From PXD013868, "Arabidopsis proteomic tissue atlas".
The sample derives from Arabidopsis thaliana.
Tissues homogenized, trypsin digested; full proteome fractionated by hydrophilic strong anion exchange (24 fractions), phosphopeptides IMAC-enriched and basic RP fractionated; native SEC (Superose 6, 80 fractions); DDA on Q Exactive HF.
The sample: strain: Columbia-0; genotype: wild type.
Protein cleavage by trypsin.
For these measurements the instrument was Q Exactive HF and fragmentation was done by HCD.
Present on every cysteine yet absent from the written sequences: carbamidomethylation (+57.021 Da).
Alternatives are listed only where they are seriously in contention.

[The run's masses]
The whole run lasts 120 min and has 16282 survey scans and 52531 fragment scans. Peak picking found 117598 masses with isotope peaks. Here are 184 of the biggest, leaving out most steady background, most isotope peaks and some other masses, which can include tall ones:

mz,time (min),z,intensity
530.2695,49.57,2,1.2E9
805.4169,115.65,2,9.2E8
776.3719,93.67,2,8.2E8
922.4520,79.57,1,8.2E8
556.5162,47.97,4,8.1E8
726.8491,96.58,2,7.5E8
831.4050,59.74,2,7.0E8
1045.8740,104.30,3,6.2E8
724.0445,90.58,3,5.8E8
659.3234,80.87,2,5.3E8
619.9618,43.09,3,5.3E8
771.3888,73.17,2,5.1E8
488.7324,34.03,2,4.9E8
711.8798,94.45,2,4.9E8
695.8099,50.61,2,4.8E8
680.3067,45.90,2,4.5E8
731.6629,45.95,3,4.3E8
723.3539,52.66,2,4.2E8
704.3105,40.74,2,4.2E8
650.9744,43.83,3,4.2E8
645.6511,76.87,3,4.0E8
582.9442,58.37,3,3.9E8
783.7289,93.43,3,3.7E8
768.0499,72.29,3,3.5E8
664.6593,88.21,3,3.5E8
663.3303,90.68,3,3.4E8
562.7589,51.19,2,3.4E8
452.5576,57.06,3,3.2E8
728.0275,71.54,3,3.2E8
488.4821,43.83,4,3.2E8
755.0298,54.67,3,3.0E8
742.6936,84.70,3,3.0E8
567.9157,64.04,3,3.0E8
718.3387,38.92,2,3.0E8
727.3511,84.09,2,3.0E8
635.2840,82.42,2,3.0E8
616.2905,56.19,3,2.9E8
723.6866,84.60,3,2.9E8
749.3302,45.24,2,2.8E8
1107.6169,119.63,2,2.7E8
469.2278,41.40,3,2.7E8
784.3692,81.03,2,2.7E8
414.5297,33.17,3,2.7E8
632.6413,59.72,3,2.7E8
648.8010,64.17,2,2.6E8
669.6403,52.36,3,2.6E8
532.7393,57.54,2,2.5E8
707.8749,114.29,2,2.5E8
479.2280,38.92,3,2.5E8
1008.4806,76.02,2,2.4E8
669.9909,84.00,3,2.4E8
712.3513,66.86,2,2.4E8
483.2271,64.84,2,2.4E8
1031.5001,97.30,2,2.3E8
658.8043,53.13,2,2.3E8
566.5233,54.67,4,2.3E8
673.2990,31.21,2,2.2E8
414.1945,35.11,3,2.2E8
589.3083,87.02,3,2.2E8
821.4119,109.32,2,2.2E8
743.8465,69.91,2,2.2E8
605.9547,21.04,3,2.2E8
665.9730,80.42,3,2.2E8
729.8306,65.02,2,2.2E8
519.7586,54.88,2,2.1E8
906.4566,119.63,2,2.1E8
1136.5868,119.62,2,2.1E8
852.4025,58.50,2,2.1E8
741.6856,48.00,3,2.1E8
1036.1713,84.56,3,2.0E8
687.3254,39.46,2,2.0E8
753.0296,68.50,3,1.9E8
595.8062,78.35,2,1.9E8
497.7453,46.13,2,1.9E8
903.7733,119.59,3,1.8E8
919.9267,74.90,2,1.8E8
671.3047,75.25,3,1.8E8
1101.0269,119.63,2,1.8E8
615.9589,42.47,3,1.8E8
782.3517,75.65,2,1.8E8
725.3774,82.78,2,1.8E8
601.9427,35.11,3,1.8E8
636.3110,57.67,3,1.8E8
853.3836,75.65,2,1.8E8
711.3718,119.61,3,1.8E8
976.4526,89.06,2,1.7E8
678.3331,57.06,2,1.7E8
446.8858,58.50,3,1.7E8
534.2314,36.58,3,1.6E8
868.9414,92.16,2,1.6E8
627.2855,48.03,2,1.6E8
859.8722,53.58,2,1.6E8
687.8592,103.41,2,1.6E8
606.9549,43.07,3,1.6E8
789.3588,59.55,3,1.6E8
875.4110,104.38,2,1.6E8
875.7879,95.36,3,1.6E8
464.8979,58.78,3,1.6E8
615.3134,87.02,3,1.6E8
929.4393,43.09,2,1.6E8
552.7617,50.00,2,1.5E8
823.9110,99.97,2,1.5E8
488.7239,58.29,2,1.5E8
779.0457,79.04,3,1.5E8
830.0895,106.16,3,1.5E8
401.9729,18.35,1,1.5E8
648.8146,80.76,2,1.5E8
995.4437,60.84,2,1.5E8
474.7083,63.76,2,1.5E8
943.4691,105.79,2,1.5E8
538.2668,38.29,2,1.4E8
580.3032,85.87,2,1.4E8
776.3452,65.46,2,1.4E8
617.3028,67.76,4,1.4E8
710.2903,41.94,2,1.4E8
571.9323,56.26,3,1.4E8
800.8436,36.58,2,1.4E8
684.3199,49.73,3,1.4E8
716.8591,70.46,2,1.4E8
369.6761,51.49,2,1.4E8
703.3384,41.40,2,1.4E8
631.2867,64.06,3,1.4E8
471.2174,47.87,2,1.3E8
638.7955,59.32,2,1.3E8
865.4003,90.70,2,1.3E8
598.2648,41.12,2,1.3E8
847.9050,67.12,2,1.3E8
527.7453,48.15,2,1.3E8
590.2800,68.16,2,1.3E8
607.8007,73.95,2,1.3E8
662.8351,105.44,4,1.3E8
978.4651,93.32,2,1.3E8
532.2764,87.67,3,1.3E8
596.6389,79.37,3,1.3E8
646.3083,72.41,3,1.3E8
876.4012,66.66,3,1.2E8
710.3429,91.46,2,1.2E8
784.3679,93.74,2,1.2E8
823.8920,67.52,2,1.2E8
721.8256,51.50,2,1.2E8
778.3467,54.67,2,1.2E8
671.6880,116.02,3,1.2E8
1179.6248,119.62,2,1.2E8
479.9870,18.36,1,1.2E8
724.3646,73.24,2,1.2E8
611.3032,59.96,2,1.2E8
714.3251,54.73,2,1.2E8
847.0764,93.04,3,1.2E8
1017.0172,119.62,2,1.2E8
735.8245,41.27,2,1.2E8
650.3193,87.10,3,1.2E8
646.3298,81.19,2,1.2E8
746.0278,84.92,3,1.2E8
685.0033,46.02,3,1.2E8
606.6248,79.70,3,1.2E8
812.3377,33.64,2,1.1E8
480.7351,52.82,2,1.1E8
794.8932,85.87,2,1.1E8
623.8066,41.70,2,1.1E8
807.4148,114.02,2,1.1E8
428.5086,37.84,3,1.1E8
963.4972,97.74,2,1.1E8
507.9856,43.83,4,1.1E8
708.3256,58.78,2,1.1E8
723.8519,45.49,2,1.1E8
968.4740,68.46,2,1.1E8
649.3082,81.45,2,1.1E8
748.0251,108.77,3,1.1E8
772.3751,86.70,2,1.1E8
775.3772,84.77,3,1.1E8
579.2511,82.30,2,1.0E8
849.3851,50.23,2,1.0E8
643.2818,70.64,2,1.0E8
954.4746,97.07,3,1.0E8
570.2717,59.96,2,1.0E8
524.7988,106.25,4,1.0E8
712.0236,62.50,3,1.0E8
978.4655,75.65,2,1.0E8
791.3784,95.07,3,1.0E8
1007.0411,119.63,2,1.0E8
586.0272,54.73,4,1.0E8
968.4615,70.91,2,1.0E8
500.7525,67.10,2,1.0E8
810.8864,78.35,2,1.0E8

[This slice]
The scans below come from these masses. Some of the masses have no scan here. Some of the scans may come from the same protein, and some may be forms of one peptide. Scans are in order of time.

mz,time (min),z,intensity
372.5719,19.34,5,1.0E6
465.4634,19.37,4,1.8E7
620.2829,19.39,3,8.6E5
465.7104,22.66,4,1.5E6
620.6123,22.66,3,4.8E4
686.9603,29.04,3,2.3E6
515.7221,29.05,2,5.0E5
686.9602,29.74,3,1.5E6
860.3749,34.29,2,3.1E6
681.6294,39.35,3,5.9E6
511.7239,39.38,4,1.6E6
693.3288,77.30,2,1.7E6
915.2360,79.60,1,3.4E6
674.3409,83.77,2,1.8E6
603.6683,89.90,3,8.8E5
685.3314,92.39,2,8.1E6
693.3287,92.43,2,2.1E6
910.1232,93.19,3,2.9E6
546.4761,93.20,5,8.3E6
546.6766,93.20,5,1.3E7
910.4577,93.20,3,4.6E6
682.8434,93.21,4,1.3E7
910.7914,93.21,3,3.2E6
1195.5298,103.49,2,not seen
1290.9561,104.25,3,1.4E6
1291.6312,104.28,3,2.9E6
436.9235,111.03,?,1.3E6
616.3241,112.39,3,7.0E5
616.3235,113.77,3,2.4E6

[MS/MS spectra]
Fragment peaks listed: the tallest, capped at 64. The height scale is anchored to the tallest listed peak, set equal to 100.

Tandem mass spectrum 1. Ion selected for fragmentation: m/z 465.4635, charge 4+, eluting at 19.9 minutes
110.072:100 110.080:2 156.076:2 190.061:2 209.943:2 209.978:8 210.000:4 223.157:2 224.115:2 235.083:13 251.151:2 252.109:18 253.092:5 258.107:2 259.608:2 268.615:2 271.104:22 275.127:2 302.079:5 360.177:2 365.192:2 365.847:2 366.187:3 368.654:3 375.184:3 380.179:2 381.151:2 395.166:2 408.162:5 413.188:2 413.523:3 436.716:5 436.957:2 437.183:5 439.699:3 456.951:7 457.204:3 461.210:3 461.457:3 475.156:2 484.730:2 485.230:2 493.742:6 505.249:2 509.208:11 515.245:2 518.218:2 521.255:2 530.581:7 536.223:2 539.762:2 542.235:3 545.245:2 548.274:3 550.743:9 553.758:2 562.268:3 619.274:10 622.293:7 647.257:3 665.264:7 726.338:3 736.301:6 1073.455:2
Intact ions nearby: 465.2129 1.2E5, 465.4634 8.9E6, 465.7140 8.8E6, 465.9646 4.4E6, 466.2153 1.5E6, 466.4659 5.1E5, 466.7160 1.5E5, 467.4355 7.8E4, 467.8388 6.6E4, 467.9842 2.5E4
Best candidate: NHEGALHLNHAEQHHD
Confidence in the match: 0.99
Source protein: Cysteine proteinase inhibitor 6 (CYS6, Q8H0X6)
Fragment ions: 110.072 = imm(H), 223.157 = int. LH-28, 224.115 = a2, 235.083 = b2-17, 251.151 = int. LH, 252.109 = b2, 253.092 = y2-18, 258.107 = int. EQ, 259.608 = y4-18(2+), 268.615 = y4(2+), 271.104 = y2, 275.127 = int. HH, 365.192 = int. HLN, 368.654 = y6(2+), 375.184 = b10(3+), 380.179 = b7(2+), 381.151 = b3, 395.166 = int. EQH, 408.162 = y3, 413.188 = y10(3+), 413.523 = y10(3+) 13C, 436.716 = b8(2+), 437.183 = y7(2+), 461.210 = precursor-17(4+), 461.457 = precursor-17(4+) 13C, 485.230 = b9-17(2+), 493.742 = b9(2+), 509.208 = b5, 536.223 = y4, 542.235 = y9-17(2+), 550.743 = y9(2+), 553.758 = b10-17(2+), 562.268 = b10(2+), 619.274 = y10(2+), 622.293 = b6, 647.257 = y5-18, 665.264 = y5, 726.338 = b13(2+), 736.301 = y6

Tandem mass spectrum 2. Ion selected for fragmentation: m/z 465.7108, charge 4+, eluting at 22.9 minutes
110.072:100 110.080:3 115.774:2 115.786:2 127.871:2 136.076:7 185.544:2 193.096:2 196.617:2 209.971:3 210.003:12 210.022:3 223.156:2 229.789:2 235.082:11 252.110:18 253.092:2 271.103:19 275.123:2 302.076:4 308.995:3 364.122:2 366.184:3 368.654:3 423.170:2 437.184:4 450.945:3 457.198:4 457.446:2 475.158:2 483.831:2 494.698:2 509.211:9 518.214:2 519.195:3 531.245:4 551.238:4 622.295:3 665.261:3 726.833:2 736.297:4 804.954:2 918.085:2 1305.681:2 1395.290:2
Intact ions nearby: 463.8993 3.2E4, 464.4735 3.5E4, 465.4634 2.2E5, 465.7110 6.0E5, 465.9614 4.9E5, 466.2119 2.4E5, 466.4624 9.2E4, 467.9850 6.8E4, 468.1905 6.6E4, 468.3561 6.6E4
Compared with scan 1, this peptide measures about 0.99 Da heavier. The peaks in common include scan 1's b2, b5, b6, y2, y5, y6, y6(2+) and y7(2+). Shifted by that mass, divided by the ion's charge: that scan's b13(2+) to 726.833, y9(2+) to 551.238.
Best candidate: NHEGALHLN[Deamidated]HAEQHHD
Confidence in the match: 0.99
Source protein: Cysteine proteinase inhibitor 6 (CYS6, Q8H0X6)
Fragment ions: 110.072 = imm(H), 235.082 = b2-17, 252.110 = b2, 253.092 = y2-18, 271.103 = y2, 275.123 = int. HH, 364.122 = b3-17, 368.654 = y6(2+), 437.184 = y7(2+), 494.698 = y8(2+), 509.211 = b5, 518.214 = y4-18, 519.195 = y4-17, 551.238 = y9(2+), 622.295 = b6, 665.261 = y5, 726.833 = b13(2+), 736.297 = y6

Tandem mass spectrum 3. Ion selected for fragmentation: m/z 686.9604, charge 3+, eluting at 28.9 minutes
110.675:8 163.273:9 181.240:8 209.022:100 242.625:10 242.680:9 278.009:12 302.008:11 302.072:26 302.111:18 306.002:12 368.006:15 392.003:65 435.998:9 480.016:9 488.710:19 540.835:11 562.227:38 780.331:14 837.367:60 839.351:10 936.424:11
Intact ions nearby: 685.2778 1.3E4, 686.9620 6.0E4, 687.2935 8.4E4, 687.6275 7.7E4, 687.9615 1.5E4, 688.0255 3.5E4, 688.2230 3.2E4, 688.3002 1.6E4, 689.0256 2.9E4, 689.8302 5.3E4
Best candidate: DSLHHEEQM[Oxidation]VGSGEGDTSK
Confidence in the match: 0.60
Source protein: Uncharacterized protein F13G24.140 (F13G24.140, Q9SD90), if the peptide is right
Fragment ions: 488.710 = b8(2+), 562.227 = b9(2+), 780.331 = y8, 837.367 = y9, 936.424 = y10

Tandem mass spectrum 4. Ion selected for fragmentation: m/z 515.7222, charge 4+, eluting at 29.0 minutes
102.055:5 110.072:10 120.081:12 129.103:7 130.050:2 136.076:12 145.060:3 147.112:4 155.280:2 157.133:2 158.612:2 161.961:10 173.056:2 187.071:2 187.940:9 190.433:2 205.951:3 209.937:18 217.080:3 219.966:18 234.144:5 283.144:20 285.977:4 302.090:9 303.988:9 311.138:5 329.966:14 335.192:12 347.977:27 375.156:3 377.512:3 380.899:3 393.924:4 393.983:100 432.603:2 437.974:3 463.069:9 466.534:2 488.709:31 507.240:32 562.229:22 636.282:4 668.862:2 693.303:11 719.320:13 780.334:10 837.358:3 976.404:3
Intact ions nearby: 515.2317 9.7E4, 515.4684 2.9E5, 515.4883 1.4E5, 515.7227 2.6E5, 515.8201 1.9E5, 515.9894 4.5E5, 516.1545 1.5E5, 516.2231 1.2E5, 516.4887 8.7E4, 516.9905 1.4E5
Best candidate: DSLHHEEQM[Oxidation]VGSGEGDTSK via the M+1 peak
Confidence in the match: 0.99
Source protein: Uncharacterized protein F13G24.140 (F13G24.140, Q9SD90)
Fragment ions: 102.055 = imm(E), 110.072 = imm(H), 129.103 = y1-18, 147.112 = y1, 234.144 = y2, 335.192 = y3, 375.156 = b9(3+), 488.709 = b8(2+), 507.240 = y5, 562.229 = b9(2+), 636.282 = y6, 693.303 = y7, 780.334 = y8, 837.358 = y9, 976.404 = b8

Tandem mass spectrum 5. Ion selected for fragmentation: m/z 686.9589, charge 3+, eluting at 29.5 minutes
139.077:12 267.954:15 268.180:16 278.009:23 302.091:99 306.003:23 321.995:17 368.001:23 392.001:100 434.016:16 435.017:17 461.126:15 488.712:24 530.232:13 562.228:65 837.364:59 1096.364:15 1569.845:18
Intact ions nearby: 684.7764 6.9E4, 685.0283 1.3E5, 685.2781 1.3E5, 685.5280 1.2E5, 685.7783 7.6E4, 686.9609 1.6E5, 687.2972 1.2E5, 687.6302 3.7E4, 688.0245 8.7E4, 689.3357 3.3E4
Best candidate: DSLHHEEQM[Oxidation]VGSGEGDTSK
Confidence in the match: 0.60
Source protein: Uncharacterized protein F13G24.140 (F13G24.140, Q9SD90), if the peptide is right
Fragment ions: 488.712 = b8(2+), 562.228 = b9(2+), 837.364 = y9

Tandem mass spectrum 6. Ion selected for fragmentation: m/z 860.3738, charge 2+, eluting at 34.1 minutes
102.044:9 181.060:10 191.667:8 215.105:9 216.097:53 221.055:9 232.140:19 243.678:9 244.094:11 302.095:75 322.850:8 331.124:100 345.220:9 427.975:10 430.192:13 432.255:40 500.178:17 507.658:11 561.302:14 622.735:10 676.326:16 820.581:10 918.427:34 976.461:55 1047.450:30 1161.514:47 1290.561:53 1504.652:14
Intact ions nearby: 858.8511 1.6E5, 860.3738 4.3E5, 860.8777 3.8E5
Best candidate: SQDVENENQDESLGR
Confidence in the match: 0.99
Source protein: Pyridoxal phosphate (PLP)-dependent transferases superfamily protein (At2g23520, F4IMJ8)
Fragment ions: 216.097 = b2, 232.140 = y2, 244.094 = int. QD, 331.124 = b3, 345.220 = y3, 430.192 = b4, 432.255 = y4, 561.302 = y5, 676.326 = y6, 918.427 = y8, 1161.514 = y10, 1290.561 = y11, 1504.652 = y13

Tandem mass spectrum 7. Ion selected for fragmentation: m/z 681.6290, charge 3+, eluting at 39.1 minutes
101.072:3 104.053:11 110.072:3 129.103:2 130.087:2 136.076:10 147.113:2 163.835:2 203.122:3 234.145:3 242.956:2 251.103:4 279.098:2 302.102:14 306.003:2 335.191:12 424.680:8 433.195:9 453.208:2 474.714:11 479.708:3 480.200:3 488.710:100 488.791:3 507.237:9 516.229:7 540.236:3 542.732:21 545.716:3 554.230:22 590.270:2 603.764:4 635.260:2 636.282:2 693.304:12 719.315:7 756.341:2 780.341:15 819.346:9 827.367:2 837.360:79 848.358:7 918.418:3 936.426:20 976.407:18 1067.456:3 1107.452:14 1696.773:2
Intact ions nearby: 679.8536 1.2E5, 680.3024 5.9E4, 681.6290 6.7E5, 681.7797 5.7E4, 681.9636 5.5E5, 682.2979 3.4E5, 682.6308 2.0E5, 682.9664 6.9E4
Best candidate: DSLHHEEQMVGSGEGDTSK
Confidence in the match: 0.99
Source protein: Uncharacterized protein F13G24.140 (F13G24.140, Q9SD90)
Fragment ions: 101.072 = imm(Q), 104.053 = imm(M), 110.072 = imm(H), 129.103 = y1-18, 130.087 = y1-17, 147.113 = y1, 234.145 = y2, 335.191 = y3, 424.680 = b7(2+), 433.195 = y4-17, 453.208 = b4, 479.708 = b8-18(2+), 480.200 = b8-17(2+), 488.710 = b8(2+), 507.237 = y5, 545.716 = b9-17(2+), 554.230 = b9(2+), 590.270 = b5, 603.764 = b10(2+), 636.282 = y6, 693.304 = y7, 719.315 = b6, 780.341 = y8, 819.346 = y9-18, 837.360 = y9, 848.358 = b7, 918.418 = y10-18, 936.426 = y10, 976.407 = b8, 1067.456 = y11, 1107.452 = b9

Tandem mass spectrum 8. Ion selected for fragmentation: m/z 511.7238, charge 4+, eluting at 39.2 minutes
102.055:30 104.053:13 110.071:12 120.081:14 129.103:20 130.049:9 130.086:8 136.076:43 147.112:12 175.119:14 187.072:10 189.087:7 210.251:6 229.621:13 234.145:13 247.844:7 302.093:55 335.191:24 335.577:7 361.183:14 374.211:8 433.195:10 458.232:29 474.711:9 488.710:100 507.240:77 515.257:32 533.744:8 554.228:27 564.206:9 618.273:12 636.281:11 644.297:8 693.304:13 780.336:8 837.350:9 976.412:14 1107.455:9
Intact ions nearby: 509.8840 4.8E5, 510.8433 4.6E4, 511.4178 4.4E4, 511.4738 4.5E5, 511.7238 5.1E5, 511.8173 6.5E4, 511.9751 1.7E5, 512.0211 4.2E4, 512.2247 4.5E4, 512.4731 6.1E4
Best candidate: DSLHHEEQMVGSGEGDTSK via the M+1 peak
Confidence in the match: 0.99
Source protein: Uncharacterized protein F13G24.140 (F13G24.140, Q9SD90)
Fragment ions: 102.055 = imm(E), 104.053 = imm(M), 110.071 = imm(H), 129.103 = y1-18, 130.086 = y1-17, 147.112 = y1, 187.072 = int. GE, 189.087 = int. TS, 234.145 = y2, 335.191 = y3, 433.195 = y4-17, 488.710 = b8(2+), 507.240 = y5, 554.228 = b9(2+), 618.273 = y6-18, 636.281 = y6, 693.304 = y7, 780.336 = y8, 837.350 = y9, 976.412 = b8, 1107.455 = b9

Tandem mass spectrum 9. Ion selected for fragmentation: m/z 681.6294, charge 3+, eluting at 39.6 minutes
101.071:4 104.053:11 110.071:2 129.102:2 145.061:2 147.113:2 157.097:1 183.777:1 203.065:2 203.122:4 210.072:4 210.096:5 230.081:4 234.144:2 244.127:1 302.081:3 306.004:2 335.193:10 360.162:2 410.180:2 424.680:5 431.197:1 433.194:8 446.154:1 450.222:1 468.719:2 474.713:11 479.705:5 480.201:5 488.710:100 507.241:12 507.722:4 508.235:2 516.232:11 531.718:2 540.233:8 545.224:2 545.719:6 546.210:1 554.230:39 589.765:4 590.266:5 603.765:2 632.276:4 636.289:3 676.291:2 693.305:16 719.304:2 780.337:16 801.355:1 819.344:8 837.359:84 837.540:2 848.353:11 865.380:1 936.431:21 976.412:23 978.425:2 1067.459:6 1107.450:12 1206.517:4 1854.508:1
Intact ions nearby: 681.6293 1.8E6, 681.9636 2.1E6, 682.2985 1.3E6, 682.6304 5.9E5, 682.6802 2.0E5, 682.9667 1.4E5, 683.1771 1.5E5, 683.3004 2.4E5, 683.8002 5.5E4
The same precursor as scan 7. Recurring here: that scan's y3, y5, y6, y7, y8, y9, y10 and y11.
Best candidate: DSLHHEEQMVGSGEGDTSK
Confidence in the match: 0.99
Source protein: Uncharacterized protein F13G24.140 (F13G24.140, Q9SD90)
Fragment ions: 101.071 = imm(Q), 104.053 = imm(M), 110.071 = imm(H), 129.102 = y1-18, 145.061 = int. GS, 147.113 = y1, 157.097 = int. VG, 203.065 = b2, 234.144 = y2, 244.127 = int. VGS, 335.193 = y3, 360.162 = b6(2+), 410.180 = y9-18(2+), 424.680 = b7(2+), 433.194 = y4-17, 450.222 = y4, 468.719 = y10(2+), 479.705 = b8-18(2+), 480.201 = b8-17(2+), 488.710 = b8(2+), 507.241 = y5, 545.224 = b9-18(2+), 545.719 = b9-17(2+), 554.230 = b9(2+), 590.266 = b5, 603.765 = b10(2+), 632.276 = b11(2+), 636.289 = y6, 693.305 = y7, 719.304 = b6, 780.337 = y8, 819.344 = y9-18, 837.359 = y9, 848.353 = b7, 936.431 = y10, 976.412 = b8, 1067.459 = y11, 1107.450 = b9, 1206.517 = b10

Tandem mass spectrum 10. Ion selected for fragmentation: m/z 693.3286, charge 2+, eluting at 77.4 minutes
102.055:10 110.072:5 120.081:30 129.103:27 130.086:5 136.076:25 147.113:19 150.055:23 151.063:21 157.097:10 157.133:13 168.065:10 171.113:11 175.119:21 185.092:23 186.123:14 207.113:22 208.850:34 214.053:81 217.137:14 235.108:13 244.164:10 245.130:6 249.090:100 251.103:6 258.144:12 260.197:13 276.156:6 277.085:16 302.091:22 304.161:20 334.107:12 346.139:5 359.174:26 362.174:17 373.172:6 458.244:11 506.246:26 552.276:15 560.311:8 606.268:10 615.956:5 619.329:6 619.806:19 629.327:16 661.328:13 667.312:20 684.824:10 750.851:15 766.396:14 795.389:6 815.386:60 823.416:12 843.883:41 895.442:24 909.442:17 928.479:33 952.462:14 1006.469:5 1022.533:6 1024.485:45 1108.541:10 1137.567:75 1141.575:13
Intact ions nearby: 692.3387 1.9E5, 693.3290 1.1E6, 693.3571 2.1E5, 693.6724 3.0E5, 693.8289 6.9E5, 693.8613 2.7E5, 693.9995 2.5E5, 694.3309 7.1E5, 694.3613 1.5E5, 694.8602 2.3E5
Best candidate: TM[Oxidation]IEEFLTEEK
Confidence in the match: 0.99
Source protein: Triphosphate tunnel metalloenzyme 3 (TTM3, Q9SIY3)
Fragment ions: 102.055 = imm(E), 120.081 = imm(F), 129.103 = y1-18, 130.086 = y1-17, 147.113 = y1, 185.092 = b2-64, 249.090 = b2, 258.144 = y2-18, 276.156 = y2, 362.174 = b3, 506.246 = y4, 619.329 = y5, 661.328 = precursor-64(2+), 766.396 = y6, 895.442 = y7, 1006.469 = y8-18, 1024.485 = y8, 1137.567 = y9
Looks chimeric with: IMNVLGEPIDER (2+), giving 175.119 = y1, 245.130 = b2, 304.161 = y2, 359.174 = b3, 458.244 = b4, 629.327 = y5, 815.386 = y7, 928.479 = y8

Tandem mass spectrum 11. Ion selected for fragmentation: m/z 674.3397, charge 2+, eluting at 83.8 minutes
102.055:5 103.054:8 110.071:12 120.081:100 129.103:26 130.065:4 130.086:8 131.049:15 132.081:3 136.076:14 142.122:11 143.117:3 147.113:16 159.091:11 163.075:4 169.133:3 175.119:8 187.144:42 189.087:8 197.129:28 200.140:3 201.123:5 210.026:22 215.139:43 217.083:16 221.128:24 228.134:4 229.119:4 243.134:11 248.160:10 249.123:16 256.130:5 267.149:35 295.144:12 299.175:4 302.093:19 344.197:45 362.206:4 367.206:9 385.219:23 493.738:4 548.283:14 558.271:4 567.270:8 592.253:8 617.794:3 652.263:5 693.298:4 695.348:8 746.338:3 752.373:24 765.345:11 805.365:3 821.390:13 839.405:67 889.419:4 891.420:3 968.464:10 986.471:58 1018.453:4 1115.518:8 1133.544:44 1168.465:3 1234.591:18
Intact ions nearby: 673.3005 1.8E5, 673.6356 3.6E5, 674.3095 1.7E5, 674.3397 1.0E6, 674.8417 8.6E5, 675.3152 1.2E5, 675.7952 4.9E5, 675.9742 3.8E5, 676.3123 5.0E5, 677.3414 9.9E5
Best candidate: ITFFSGFYHTK
Confidence in the match: 0.99
Source protein: F17A17.37 protein (ATHA2-1, Q9SFB1)
Fragment ions: 110.071 = imm(H), 120.081 = imm(F), 129.103 = y1-18, 130.086 = y1-17, 136.076 = imm(Y), 147.113 = y1, 187.144 = a2, 197.129 = b2-18, 215.139 = b2, 221.128 = int. TF-28, 248.160 = y2, 249.123 = int. TF, 267.149 = int. FF-28, 295.144 = int. FF, 344.197 = b3-18, 362.206 = b3, 367.206 = y3-18, 385.219 = y3, 493.738 = y8(2+), 548.283 = y4, 558.271 = y9-18(2+), 567.270 = y9(2+), 617.794 = y10(2+), 695.348 = y5, 752.373 = y6, 821.390 = y7-18, 839.405 = y7, 968.464 = y8-18, 986.471 = y8, 1115.518 = y9-18, 1133.544 = y9, 1234.591 = y10

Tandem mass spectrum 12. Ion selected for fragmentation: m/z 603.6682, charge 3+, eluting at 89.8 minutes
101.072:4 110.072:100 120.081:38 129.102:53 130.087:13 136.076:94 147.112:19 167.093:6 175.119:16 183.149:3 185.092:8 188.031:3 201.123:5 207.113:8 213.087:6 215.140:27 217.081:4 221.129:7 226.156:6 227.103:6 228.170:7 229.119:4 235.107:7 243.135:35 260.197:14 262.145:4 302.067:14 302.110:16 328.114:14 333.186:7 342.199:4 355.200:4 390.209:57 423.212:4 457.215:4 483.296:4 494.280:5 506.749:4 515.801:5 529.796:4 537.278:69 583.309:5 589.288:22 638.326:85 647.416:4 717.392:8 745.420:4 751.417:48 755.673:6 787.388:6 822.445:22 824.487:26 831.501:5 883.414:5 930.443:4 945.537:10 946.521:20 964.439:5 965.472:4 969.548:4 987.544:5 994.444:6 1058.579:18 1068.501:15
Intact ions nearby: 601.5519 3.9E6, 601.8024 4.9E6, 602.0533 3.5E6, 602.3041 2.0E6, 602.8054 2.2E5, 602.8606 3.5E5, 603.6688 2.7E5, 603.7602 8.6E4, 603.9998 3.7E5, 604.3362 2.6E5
Best candidate: LEVKPGSLYALTFGASR
Confidence in the match: 0.99
Source protein: F17A17.37 protein (ATHA2-1, Q9SFB1)
Fragment ions: 120.081 = imm(F), 136.076 = imm(Y), 175.119 = y1, 201.123 = int. SL, 207.113 = int. YA-28, 215.140 = a2, 226.156 = int. KP, 228.170 = int. VK, 229.119 = int. EV, 235.107 = int. YA, 243.135 = b2, 333.186 = y3, 342.199 = b3, 355.200 = int. PGSL, 390.209 = y4, 494.280 = b9(2+), 529.796 = b10(2+), 537.278 = y5, 638.326 = y6, 751.417 = y7, 822.445 = y8, 824.487 = b8, 969.548 = b9-18, 987.544 = b9, 1058.579 = b10

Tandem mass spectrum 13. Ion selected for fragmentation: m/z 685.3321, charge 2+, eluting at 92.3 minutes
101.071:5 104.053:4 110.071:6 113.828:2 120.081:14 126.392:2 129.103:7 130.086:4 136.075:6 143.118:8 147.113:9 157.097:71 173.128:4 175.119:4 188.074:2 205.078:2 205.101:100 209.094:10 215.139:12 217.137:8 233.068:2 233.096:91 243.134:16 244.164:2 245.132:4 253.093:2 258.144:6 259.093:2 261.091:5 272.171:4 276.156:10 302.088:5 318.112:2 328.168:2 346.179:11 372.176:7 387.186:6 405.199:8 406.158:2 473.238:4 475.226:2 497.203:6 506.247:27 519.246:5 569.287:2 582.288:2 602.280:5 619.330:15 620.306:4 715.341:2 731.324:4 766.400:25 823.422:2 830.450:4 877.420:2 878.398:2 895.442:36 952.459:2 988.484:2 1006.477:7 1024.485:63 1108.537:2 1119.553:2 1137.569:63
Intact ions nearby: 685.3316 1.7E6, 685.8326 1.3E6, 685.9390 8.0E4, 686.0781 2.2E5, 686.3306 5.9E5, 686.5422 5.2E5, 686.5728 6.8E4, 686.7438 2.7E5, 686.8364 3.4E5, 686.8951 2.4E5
Against scan 10, this peptide measures about 15.99 Da lighter. Shared peaks include scan 10's y1, y2, y4, y5, y6, y7, y8 and y9. Shifted by that mass: that scan's b2 to 233.096, b3 to 346.179.
Best candidate: TMIEEFLTEEK
Confidence in the match: 0.99
Source protein: Triphosphate tunnel metalloenzyme 3 (TTM3, Q9SIY3)
Fragment ions: 104.053 = imm(M), 120.081 = imm(F), 129.103 = y1-18, 130.086 = y1-17, 147.113 = y1, 205.101 = a2, 215.139 = int. LT, 217.137 = int. MI-28, 233.096 = b2, 243.134 = int. IE, 245.132 = int. MI, 258.144 = y2-18, 259.093 = int. EE, 276.156 = y2, 328.168 = b3-18, 346.179 = b3, 372.176 = int. IEE, 387.186 = y3-18, 405.199 = y3, 475.226 = b4, 506.247 = y4, 519.246 = int. IEEF, 569.287 = y9(2+), 619.330 = y5, 766.400 = y6, 895.442 = y7, 1006.477 = y8-18, 1024.485 = y8, 1119.553 = y9-18, 1137.569 = y9

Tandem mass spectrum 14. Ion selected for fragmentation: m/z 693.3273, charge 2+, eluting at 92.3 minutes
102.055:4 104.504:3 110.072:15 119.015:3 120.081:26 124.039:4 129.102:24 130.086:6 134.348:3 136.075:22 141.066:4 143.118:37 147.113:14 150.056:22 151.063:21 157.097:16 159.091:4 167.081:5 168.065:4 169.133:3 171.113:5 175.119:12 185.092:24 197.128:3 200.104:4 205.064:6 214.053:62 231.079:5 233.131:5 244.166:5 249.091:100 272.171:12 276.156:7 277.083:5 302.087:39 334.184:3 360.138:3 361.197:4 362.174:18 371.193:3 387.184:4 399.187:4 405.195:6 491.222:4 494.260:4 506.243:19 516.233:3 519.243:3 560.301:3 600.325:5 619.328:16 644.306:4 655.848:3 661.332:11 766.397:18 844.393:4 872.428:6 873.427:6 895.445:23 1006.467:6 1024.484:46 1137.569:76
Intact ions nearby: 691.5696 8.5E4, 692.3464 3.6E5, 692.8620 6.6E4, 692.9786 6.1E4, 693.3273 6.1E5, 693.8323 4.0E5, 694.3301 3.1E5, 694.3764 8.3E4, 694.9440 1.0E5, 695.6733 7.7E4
Same precursor as scan 10, but 15 min later. Shared peaks include that scan's y1, y2, y4, y5, y6, y7, y8 and y9.
Best candidate: TM[Oxidation]IEEFLTEEK
Confidence in the match: 0.99
Source protein: Triphosphate tunnel metalloenzyme 3 (TTM3, Q9SIY3)
Fragment ions: 102.055 = imm(E), 120.081 = imm(F), 129.102 = y1-18, 130.086 = y1-17, 147.113 = y1, 185.092 = b2-64, 231.079 = b2-18, 249.091 = b2, 276.156 = y2, 334.184 = a3, 360.138 = int. TEE, 362.174 = b3, 387.184 = y3-18, 405.195 = y3, 491.222 = b4, 506.243 = y4, 519.243 = int. IEEF, 619.328 = y5, 661.332 = precursor-64(2+), 766.397 = y6, 895.445 = y7, 1006.467 = y8-18, 1024.484 = y8, 1137.569 = y9

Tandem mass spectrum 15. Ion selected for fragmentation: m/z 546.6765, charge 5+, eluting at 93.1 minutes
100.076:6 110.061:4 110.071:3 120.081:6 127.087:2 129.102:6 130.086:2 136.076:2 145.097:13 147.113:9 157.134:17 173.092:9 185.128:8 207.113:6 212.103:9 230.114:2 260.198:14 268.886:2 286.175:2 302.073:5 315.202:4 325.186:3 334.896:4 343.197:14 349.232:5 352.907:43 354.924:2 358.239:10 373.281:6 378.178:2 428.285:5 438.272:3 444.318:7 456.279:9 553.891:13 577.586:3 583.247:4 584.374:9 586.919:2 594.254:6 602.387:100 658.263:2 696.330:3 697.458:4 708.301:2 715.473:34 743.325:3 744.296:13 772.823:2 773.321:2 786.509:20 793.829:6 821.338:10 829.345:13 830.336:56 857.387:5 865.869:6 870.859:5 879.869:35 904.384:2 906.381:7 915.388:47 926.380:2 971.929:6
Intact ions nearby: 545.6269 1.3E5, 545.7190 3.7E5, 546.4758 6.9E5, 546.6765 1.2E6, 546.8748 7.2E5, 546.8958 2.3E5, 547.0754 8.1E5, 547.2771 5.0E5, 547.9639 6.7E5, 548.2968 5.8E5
Best candidate: ATGDTHIDDHHTNEDVALAIGTALLK via the M+1 peak
Confidence in the match: 0.99
Source protein: Imidazoleglycerol-phosphate dehydratase 2, chloroplastic (HISN5B, O23346)
Fragment ions: 110.071 = imm(H), 129.102 = y1-18, 130.086 = y1-17, 145.097 = a2, 147.113 = y1, 157.134 = int. AL-28, 173.092 = b2, 185.128 = int. AL, 212.103 = b3-18, 230.114 = b3, 260.198 = y2, 286.175 = int. TAL, 343.197 = int. AIGT, 349.232 = y7-18(2+), 358.239 = y7(2+), 373.281 = y3, 444.318 = y4, 553.891 = b15(3+), 583.247 = b6, 584.374 = y6-18, 586.919 = b16(3+), 602.387 = y6, 696.330 = b7, 697.458 = y7-18, 708.301 = b13(2+), 715.473 = y7, 772.823 = b14(2+), 773.321 = b14(2+) 13C, 786.509 = y8, 830.336 = b15(2+), 870.859 = b16-18(2+), 879.869 = b16(2+), 906.381 = b17-18(2+), 915.388 = b17(2+), 926.380 = b9, 971.929 = b18(2+)

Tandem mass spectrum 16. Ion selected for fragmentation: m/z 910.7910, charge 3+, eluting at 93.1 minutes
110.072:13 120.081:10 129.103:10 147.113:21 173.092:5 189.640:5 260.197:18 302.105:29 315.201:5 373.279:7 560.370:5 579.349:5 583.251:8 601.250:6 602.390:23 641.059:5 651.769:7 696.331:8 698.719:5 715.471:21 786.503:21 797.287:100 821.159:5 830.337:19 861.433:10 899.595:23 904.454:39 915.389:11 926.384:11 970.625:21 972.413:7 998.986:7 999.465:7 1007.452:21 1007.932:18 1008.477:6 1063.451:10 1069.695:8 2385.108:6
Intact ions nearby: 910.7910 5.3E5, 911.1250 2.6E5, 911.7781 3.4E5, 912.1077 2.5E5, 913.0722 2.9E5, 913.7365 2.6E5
Best candidate: ATGDTHIDDHHTNEDVALAIGTALLK via the M+2 peak
Confidence in the match: 0.99
Source protein: Imidazoleglycerol-phosphate dehydratase 2, chloroplastic (HISN5B, O23346)
Fragment ions: 110.072 = imm(H), 129.103 = y1-18, 147.113 = y1, 173.092 = b2, 260.197 = y2, 373.279 = y3, 583.251 = b6, 602.390 = y6, 696.331 = b7, 715.471 = y7, 786.503 = y8, 830.337 = b15(2+), 899.595 = y9, 904.454 = precursor-17(3+), 915.389 = b17(2+), 926.384 = b9, 970.625 = y10, 1007.452 = b19(2+), 1063.451 = b10, 1069.695 = y11

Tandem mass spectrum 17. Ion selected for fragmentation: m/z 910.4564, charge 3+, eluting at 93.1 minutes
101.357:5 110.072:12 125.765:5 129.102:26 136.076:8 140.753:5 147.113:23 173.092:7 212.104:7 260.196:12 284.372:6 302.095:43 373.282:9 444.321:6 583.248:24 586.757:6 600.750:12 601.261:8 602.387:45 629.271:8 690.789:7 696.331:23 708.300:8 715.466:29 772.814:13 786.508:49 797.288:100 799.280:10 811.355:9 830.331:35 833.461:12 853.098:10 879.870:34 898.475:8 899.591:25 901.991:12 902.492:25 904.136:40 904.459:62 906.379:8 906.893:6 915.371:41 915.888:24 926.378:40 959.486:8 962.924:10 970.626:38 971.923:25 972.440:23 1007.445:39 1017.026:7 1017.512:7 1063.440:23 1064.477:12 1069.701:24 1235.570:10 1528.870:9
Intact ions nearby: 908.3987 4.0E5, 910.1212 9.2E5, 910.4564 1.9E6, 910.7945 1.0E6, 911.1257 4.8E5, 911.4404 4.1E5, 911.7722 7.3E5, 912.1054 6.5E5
Best candidate: ATGDTHIDDHHTNEDVALAIGTALLK via the M+1 peak
Confidence in the match: 0.99
Source protein: Imidazoleglycerol-phosphate dehydratase 2, chloroplastic (HISN5B, O23346)
Fragment ions: 110.072 = imm(H), 129.102 = y1-18, 147.113 = y1, 173.092 = b2, 212.104 = b3-18, 260.196 = y2, 373.282 = y3, 444.321 = y4, 583.248 = b6, 600.750 = b11(2+), 602.387 = y6, 696.331 = b7, 708.300 = b13(2+), 715.466 = y7, 772.814 = b14(2+), 786.508 = y8, 811.355 = b8, 830.331 = b15(2+), 833.461 = y16(2+), 879.870 = b16(2+), 899.591 = y9, 901.991 = y17(2+), 902.492 = y17(2+) 13C, 904.459 = precursor-17(3+), 906.379 = b17-18(2+), 915.371 = b17(2+), 926.378 = b9, 962.924 = b18-18(2+), 970.626 = y10, 971.923 = b18(2+), 1007.445 = b19(2+), 1017.026 = y19(2+), 1063.440 = b10, 1069.701 = y11, 1528.870 = y15

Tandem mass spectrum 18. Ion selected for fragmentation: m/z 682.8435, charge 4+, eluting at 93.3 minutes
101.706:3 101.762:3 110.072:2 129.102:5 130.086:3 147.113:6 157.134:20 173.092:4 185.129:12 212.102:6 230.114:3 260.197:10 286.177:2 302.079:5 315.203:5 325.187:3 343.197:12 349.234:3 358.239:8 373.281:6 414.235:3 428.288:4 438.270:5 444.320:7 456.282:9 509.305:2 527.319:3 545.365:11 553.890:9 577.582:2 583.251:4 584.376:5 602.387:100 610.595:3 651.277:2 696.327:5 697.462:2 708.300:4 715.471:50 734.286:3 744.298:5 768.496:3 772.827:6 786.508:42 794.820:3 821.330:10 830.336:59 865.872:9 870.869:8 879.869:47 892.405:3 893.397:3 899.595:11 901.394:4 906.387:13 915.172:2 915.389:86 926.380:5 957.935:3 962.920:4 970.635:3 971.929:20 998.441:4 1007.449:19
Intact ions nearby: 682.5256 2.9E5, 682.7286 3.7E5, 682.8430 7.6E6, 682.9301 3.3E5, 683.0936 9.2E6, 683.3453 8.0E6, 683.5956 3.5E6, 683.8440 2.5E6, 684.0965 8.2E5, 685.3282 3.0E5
Best candidate: ATGDTHIDDHHTNEDVALAIGTALLK
Confidence in the match: 0.99
Source protein: Imidazoleglycerol-phosphate dehydratase 2, chloroplastic (HISN5B, O23346)
Fragment ions: 110.072 = imm(H), 129.102 = y1-18, 130.086 = y1-17, 147.113 = y1, 157.134 = int. AL-28, 173.092 = b2, 185.129 = int. AL, 212.102 = b3-18, 230.114 = b3, 260.197 = y2, 286.177 = int. TAL, 343.197 = int. AIGT, 349.234 = y7-18(2+), 358.239 = y7(2+), 373.281 = y3, 444.320 = y4, 545.365 = y5, 553.890 = b15(3+), 583.251 = b6, 584.376 = y6-18, 602.387 = y6, 610.595 = b17(3+), 651.277 = b12(2+), 696.327 = b7, 697.462 = y7-18, 708.300 = b13(2+), 715.471 = y7, 768.496 = y8-18, 772.827 = b14(2+), 786.508 = y8, 821.330 = b15-18(2+), 830.336 = b15(2+), 870.869 = b16-18(2+), 879.869 = b16(2+), 899.595 = y9, 906.387 = b17-18(2+), 915.389 = b17(2+), 926.380 = b9, 962.920 = b18-18(2+), 970.635 = y10, 971.929 = b18(2+), 998.441 = b19-18(2+), 1007.449 = b19(2+)

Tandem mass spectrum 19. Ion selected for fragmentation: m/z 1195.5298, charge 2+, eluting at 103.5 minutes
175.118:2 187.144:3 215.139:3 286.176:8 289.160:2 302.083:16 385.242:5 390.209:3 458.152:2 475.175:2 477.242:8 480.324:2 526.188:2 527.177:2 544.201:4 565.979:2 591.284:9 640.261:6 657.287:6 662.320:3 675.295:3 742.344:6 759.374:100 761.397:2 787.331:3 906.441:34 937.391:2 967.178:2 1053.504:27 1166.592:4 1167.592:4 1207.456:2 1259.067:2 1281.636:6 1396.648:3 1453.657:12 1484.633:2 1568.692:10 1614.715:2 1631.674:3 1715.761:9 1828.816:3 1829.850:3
Best candidate: DSTNGSLFDGDDIFFPANSTNR
Confidence in the match: 0.99
Source protein: J domain-containing protein (At1g21660, A0A178W8I1)
Fragment ions: 175.118 = y1, 289.160 = y2, 390.209 = y3, 458.152 = b5-17, 475.175 = b5, 477.242 = y4, 544.201 = b6-18, 591.284 = y5, 657.287 = b7-18, 662.320 = y6, 675.295 = b7, 742.344 = y7-17, 759.374 = y7, 906.441 = y8, 937.391 = b9, 1053.504 = y9, 1166.592 = y10, 1167.592 = y10 13C, 1207.456 = b12-17, 1281.636 = y11, 1396.648 = y12, 1453.657 = y13, 1484.633 = b14, 1568.692 = y14, 1631.674 = b15, 1715.761 = y15, 1828.816 = y16

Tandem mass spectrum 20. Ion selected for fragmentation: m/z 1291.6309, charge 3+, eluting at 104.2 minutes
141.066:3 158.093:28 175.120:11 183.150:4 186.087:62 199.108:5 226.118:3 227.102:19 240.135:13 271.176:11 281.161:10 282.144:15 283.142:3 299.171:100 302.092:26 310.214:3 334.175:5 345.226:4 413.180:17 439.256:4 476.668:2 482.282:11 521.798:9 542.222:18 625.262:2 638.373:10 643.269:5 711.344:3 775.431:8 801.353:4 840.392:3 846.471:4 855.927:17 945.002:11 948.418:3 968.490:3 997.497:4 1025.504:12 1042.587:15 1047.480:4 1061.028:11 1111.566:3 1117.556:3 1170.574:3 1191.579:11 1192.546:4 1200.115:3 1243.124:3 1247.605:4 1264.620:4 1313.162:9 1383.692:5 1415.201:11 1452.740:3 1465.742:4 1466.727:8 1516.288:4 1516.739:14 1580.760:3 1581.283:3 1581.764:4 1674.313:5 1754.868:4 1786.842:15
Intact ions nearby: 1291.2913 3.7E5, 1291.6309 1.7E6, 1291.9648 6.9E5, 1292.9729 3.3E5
Best candidate: NALPEWETTGFVEYIAGGPQPGGM[Oxidation]YFPVAHGVHAVR via the M+2 peak
Confidence in the match: 0.95
Source protein: F17A17.37 protein (ATHA2-1, Q9SFB1)
Fragment ions: 158.093 = a2, 175.120 = y1, 186.087 = b2, 199.108 = int. PE-28, 226.118 = int. PQ, 227.102 = int. PE, 271.176 = a3, 281.161 = b3-18, 282.144 = b3-17, 283.142 = int. GPQ, 299.171 = b3, 345.226 = y3, 413.180 = int. PEW, 482.282 = y4, 521.798 = y10(2+), 542.222 = int. PEWE, 638.373 = y6, 643.269 = int. PEWET, 711.344 = b6, 775.431 = y7, 840.392 = b7, 846.471 = y8, 855.927 = y16(2+), 968.490 = y18(2+), 1025.504 = y20(2+), 1042.587 = y10, 1061.028 = y21(2+), 1117.556 = y22(2+), 1191.579 = y33(3+), 1313.162 = y25(2+), 1415.201 = y27(2+), 1465.742 = y28(2+), 1580.760 = y30(2+), 1754.868 = y33-64(2+), 1786.842 = y33(2+)

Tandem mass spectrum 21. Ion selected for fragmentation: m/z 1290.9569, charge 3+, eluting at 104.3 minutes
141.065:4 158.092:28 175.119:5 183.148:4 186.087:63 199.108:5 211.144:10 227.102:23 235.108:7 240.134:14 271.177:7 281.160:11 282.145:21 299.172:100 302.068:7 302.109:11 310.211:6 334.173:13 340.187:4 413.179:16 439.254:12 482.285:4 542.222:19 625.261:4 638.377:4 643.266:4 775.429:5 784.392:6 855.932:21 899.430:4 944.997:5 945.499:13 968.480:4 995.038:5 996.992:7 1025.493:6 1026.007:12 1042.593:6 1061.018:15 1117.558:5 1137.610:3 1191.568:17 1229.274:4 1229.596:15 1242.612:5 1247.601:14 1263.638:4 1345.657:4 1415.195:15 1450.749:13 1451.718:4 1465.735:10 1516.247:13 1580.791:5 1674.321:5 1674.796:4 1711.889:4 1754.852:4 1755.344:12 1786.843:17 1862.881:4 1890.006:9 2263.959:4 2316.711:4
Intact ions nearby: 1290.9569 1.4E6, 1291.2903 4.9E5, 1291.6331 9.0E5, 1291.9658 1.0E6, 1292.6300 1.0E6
Best candidate: NALPEWETTGFVEYIAGGPQPGGM[Oxidation]YFPVAHGVHAVR
Confidence in the match: 0.99
Source protein: F17A17.37 protein (ATHA2-1, Q9SFB1)
Fragment ions: 158.092 = a2, 175.119 = y1, 183.148 = int. LP-28, 186.087 = b2, 199.108 = int. PE-28, 211.144 = int. LP, 227.102 = int. PE, 271.177 = a3, 281.160 = b3-18, 282.145 = b3-17, 299.172 = b3, 340.187 = int. LPE, 413.179 = int. PEW, 482.285 = y4, 542.222 = int. PEWE, 638.377 = y6, 775.429 = y7, 855.932 = y16(2+), 968.480 = y18(2+), 996.992 = y19(2+), 1025.493 = y20(2+), 1042.593 = y10, 1061.018 = y21(2+), 1117.558 = y22(2+), 1191.568 = y33(3+), 1229.274 = y34(3+), 1263.638 = y24(2+), 1345.657 = b12, 1415.195 = y27(2+), 1465.735 = y28(2+), 1516.247 = y29(2+), 1580.791 = y30(2+), 1754.852 = b33-18(2+), 1755.344 = b33-17(2+), 1786.843 = y33(2+)

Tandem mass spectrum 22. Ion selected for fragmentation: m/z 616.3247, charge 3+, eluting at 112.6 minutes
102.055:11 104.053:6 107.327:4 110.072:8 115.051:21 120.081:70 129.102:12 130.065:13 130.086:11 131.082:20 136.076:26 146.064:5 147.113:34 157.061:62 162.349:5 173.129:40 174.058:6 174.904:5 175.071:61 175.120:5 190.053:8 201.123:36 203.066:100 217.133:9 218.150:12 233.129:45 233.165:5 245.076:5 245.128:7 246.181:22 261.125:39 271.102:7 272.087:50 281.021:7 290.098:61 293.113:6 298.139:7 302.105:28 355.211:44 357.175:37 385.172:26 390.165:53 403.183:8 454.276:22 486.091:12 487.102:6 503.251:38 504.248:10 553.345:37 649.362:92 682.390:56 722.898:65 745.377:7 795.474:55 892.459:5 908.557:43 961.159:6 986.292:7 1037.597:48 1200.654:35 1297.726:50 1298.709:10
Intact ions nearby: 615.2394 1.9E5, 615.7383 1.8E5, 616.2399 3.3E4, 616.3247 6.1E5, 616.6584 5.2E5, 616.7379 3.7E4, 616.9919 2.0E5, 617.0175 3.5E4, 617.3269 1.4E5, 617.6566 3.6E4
Best candidate: SN[Deamidated]SLFPYELLEVVHAK
Confidence in the match: 0.98
Source protein: Cysteine proteinase inhibitor 6 (CYS6, Q8H0X6)
Fragment ions: 102.055 = imm(E), 110.072 = imm(H), 120.081 = imm(F), 129.102 = y1-18, 130.086 = y1-17, 136.076 = imm(Y), 147.113 = y1, 175.071 = a2, 201.123 = y2-17, 203.066 = b2, 217.133 = int. FP-28, 218.150 = y2, 233.129 = int. PY-28, 245.128 = int. FP, 261.125 = int. PY, 272.087 = b3-18, 290.098 = b3, 293.113 = int. YE, 355.211 = y3, 385.172 = b4-18, 390.165 = int. PYE, 403.183 = b4, 454.276 = y4, 503.251 = int. PYEL, 553.345 = y5, 649.362 = y11(2+), 682.390 = y6, 722.898 = y12(2+), 745.377 = int. PYELLE, 795.474 = y7, 908.557 = y8, 1037.597 = y9, 1200.654 = y10, 1297.726 = y11

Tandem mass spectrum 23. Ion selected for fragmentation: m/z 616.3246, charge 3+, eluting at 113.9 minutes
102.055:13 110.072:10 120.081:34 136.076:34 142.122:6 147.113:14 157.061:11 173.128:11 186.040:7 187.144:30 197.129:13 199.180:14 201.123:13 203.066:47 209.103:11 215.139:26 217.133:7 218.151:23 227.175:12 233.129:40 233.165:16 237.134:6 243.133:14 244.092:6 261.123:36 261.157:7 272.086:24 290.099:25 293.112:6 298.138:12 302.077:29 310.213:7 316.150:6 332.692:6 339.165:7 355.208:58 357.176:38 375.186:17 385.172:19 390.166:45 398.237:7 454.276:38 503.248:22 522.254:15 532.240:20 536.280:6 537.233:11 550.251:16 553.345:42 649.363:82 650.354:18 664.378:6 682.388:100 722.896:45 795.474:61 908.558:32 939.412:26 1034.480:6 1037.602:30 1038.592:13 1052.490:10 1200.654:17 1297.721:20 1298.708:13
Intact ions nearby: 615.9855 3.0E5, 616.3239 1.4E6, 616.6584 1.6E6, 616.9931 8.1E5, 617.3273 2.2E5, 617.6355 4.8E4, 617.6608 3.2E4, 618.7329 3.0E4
The same precursor as scan 22. Recurring here: scan 22's y6, y7, y8, y9, y10, y11, y11(2+) and y12(2+).
Best candidate: SN[Deamidated]SLFPYELLEVVHAK
Confidence in the match: 0.95
Source protein: Cysteine proteinase inhibitor 6 (CYS6, Q8H0X6)
Fragment ions: 102.055 = imm(E), 110.072 = imm(H), 120.081 = imm(F), 136.076 = imm(Y), 147.113 = y1, 186.040 = b2-17, 199.180 = int. LL-28, 201.123 = y2-17, 203.066 = b2, 209.103 = int. HA, 215.139 = int. EL-28, 218.151 = y2, 227.175 = int. LL, 233.129 = int. PY-28, 237.134 = int. VH, 243.133 = int. EL, 261.123 = int. PY, 272.086 = b3-18, 290.099 = b3, 293.112 = int. YE, 298.138 = int. N[Deamidated]SL-18, 316.150 = int. N[Deamidated]SL, 332.692 = y6-18(2+), 355.208 = y3, 385.172 = b4-18, 390.166 = int. PYE, 398.237 = y7(2+), 454.276 = y4, 503.248 = int. PYEL, 522.254 = a5, 532.240 = b5-18, 537.233 = int. FPYE, 550.251 = b5, 553.345 = y5, 649.363 = y11(2+), 664.378 = y6-18, 682.388 = y6, 722.896 = y12(2+), 795.474 = y7, 908.558 = y8, 939.412 = b8, 1034.480 = b9-18, 1037.602 = y9, 1052.490 = b9, 1200.654 = y10, 1297.721 = y11

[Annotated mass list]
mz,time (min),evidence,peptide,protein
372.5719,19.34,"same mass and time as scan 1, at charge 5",NHEGALHLNHAEQHHD,CYS6
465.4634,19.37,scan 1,NHEGALHLNHAEQHHD,CYS6
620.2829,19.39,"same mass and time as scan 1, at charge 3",NHEGALHLNHAEQHHD,CYS6
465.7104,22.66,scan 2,NHEGALHLN[Deamidated]HAEQHHD,CYS6
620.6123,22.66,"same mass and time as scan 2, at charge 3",NHEGALHLN[Deamidated]HAEQHHD,CYS6
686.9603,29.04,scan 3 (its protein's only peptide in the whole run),DSLHHEEQM[Oxidation]VGSGEGDTSK (uncertain),"F13G24.140, if the peptide is right (rests on one peptide)"
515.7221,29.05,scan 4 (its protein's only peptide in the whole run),DSLHHEEQM[Oxidation]VGSGEGDTSK via the M+1 peak,F13G24.140 (rests on one peptide)
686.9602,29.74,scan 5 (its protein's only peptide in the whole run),DSLHHEEQM[Oxidation]VGSGEGDTSK (uncertain),"F13G24.140, if the peptide is right (rests on one peptide)"
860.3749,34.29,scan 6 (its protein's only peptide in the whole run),SQDVENENQDESLGR,Pyridoxal phosphate (PLP)-dependent transferases superfamily protein (F4IMJ8) (rests on one peptide)
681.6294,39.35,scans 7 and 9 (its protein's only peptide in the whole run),DSLHHEEQMVGSGEGDTSK,F13G24.140 (rests on one peptide)
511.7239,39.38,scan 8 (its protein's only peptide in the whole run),DSLHHEEQMVGSGEGDTSK via the M+1 peak,F13G24.140 (rests on one peptide)
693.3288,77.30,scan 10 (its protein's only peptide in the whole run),TM[Oxidation]IEEFLTEEK,TTM3 (rests on one peptide)
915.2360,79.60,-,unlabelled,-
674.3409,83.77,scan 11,ITFFSGFYHTK,ATHA2-1
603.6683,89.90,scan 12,LEVKPGSLYALTFGASR,ATHA2-1
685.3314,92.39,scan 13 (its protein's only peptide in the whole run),TMIEEFLTEEK,TTM3 (rests on one peptide)
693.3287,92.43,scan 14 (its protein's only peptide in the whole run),TM[Oxidation]IEEFLTEEK,TTM3 (rests on one peptide)
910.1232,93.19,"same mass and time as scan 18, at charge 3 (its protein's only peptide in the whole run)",ATGDTHIDDHHTNEDVALAIGTALLK,HISN5B (rests on one peptide)
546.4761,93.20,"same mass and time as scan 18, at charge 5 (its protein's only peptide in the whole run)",ATGDTHIDDHHTNEDVALAIGTALLK,HISN5B (rests on one peptide)
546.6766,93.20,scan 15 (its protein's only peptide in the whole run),ATGDTHIDDHHTNEDVALAIGTALLK via the M+1 peak,HISN5B (rests on one peptide)
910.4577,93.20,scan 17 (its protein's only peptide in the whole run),ATGDTHIDDHHTNEDVALAIGTALLK via the M+1 peak,HISN5B (rests on one peptide)
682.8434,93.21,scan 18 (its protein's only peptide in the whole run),ATGDTHIDDHHTNEDVALAIGTALLK,HISN5B (rests on one peptide)
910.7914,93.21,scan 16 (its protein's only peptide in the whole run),ATGDTHIDDHHTNEDVALAIGTALLK via the M+2 peak,HISN5B (rests on one peptide)
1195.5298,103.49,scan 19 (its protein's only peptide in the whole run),DSTNGSLFDGDDIFFPANSTNR,J domain-containing protein (A0A178W8I1) (rests on one peptide)
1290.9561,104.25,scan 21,NALPEWETTGFVEYIAGGPQPGGM[Oxidation]YFPVAHGVHAVR,ATHA2-1
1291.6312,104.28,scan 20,NALPEWETTGFVEYIAGGPQPGGM[Oxidation]YFPVAHGVHAVR via the M+2 peak,ATHA2-1
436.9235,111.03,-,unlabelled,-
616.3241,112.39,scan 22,SN[Deamidated]SLFPYELLEVVHAK,CYS6
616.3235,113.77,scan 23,SN[Deamidated]SLFPYELLEVVHAK,CYS6

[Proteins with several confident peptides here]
- Scans 1, 2, 22 and 23: 2 peptides of Cysteine proteinase inhibitor 6 (CYS6, Q8H0X6). These scans cover residues 172-187 and 219-234 of its 234 residues.
- Scans 11, 12, 20 and 21: 3 peptides of F17A17.37 protein (ATHA2-1, Q9SFB1). These scans cover residues 52-87, 98-114 and 334-344 of its 365 residues.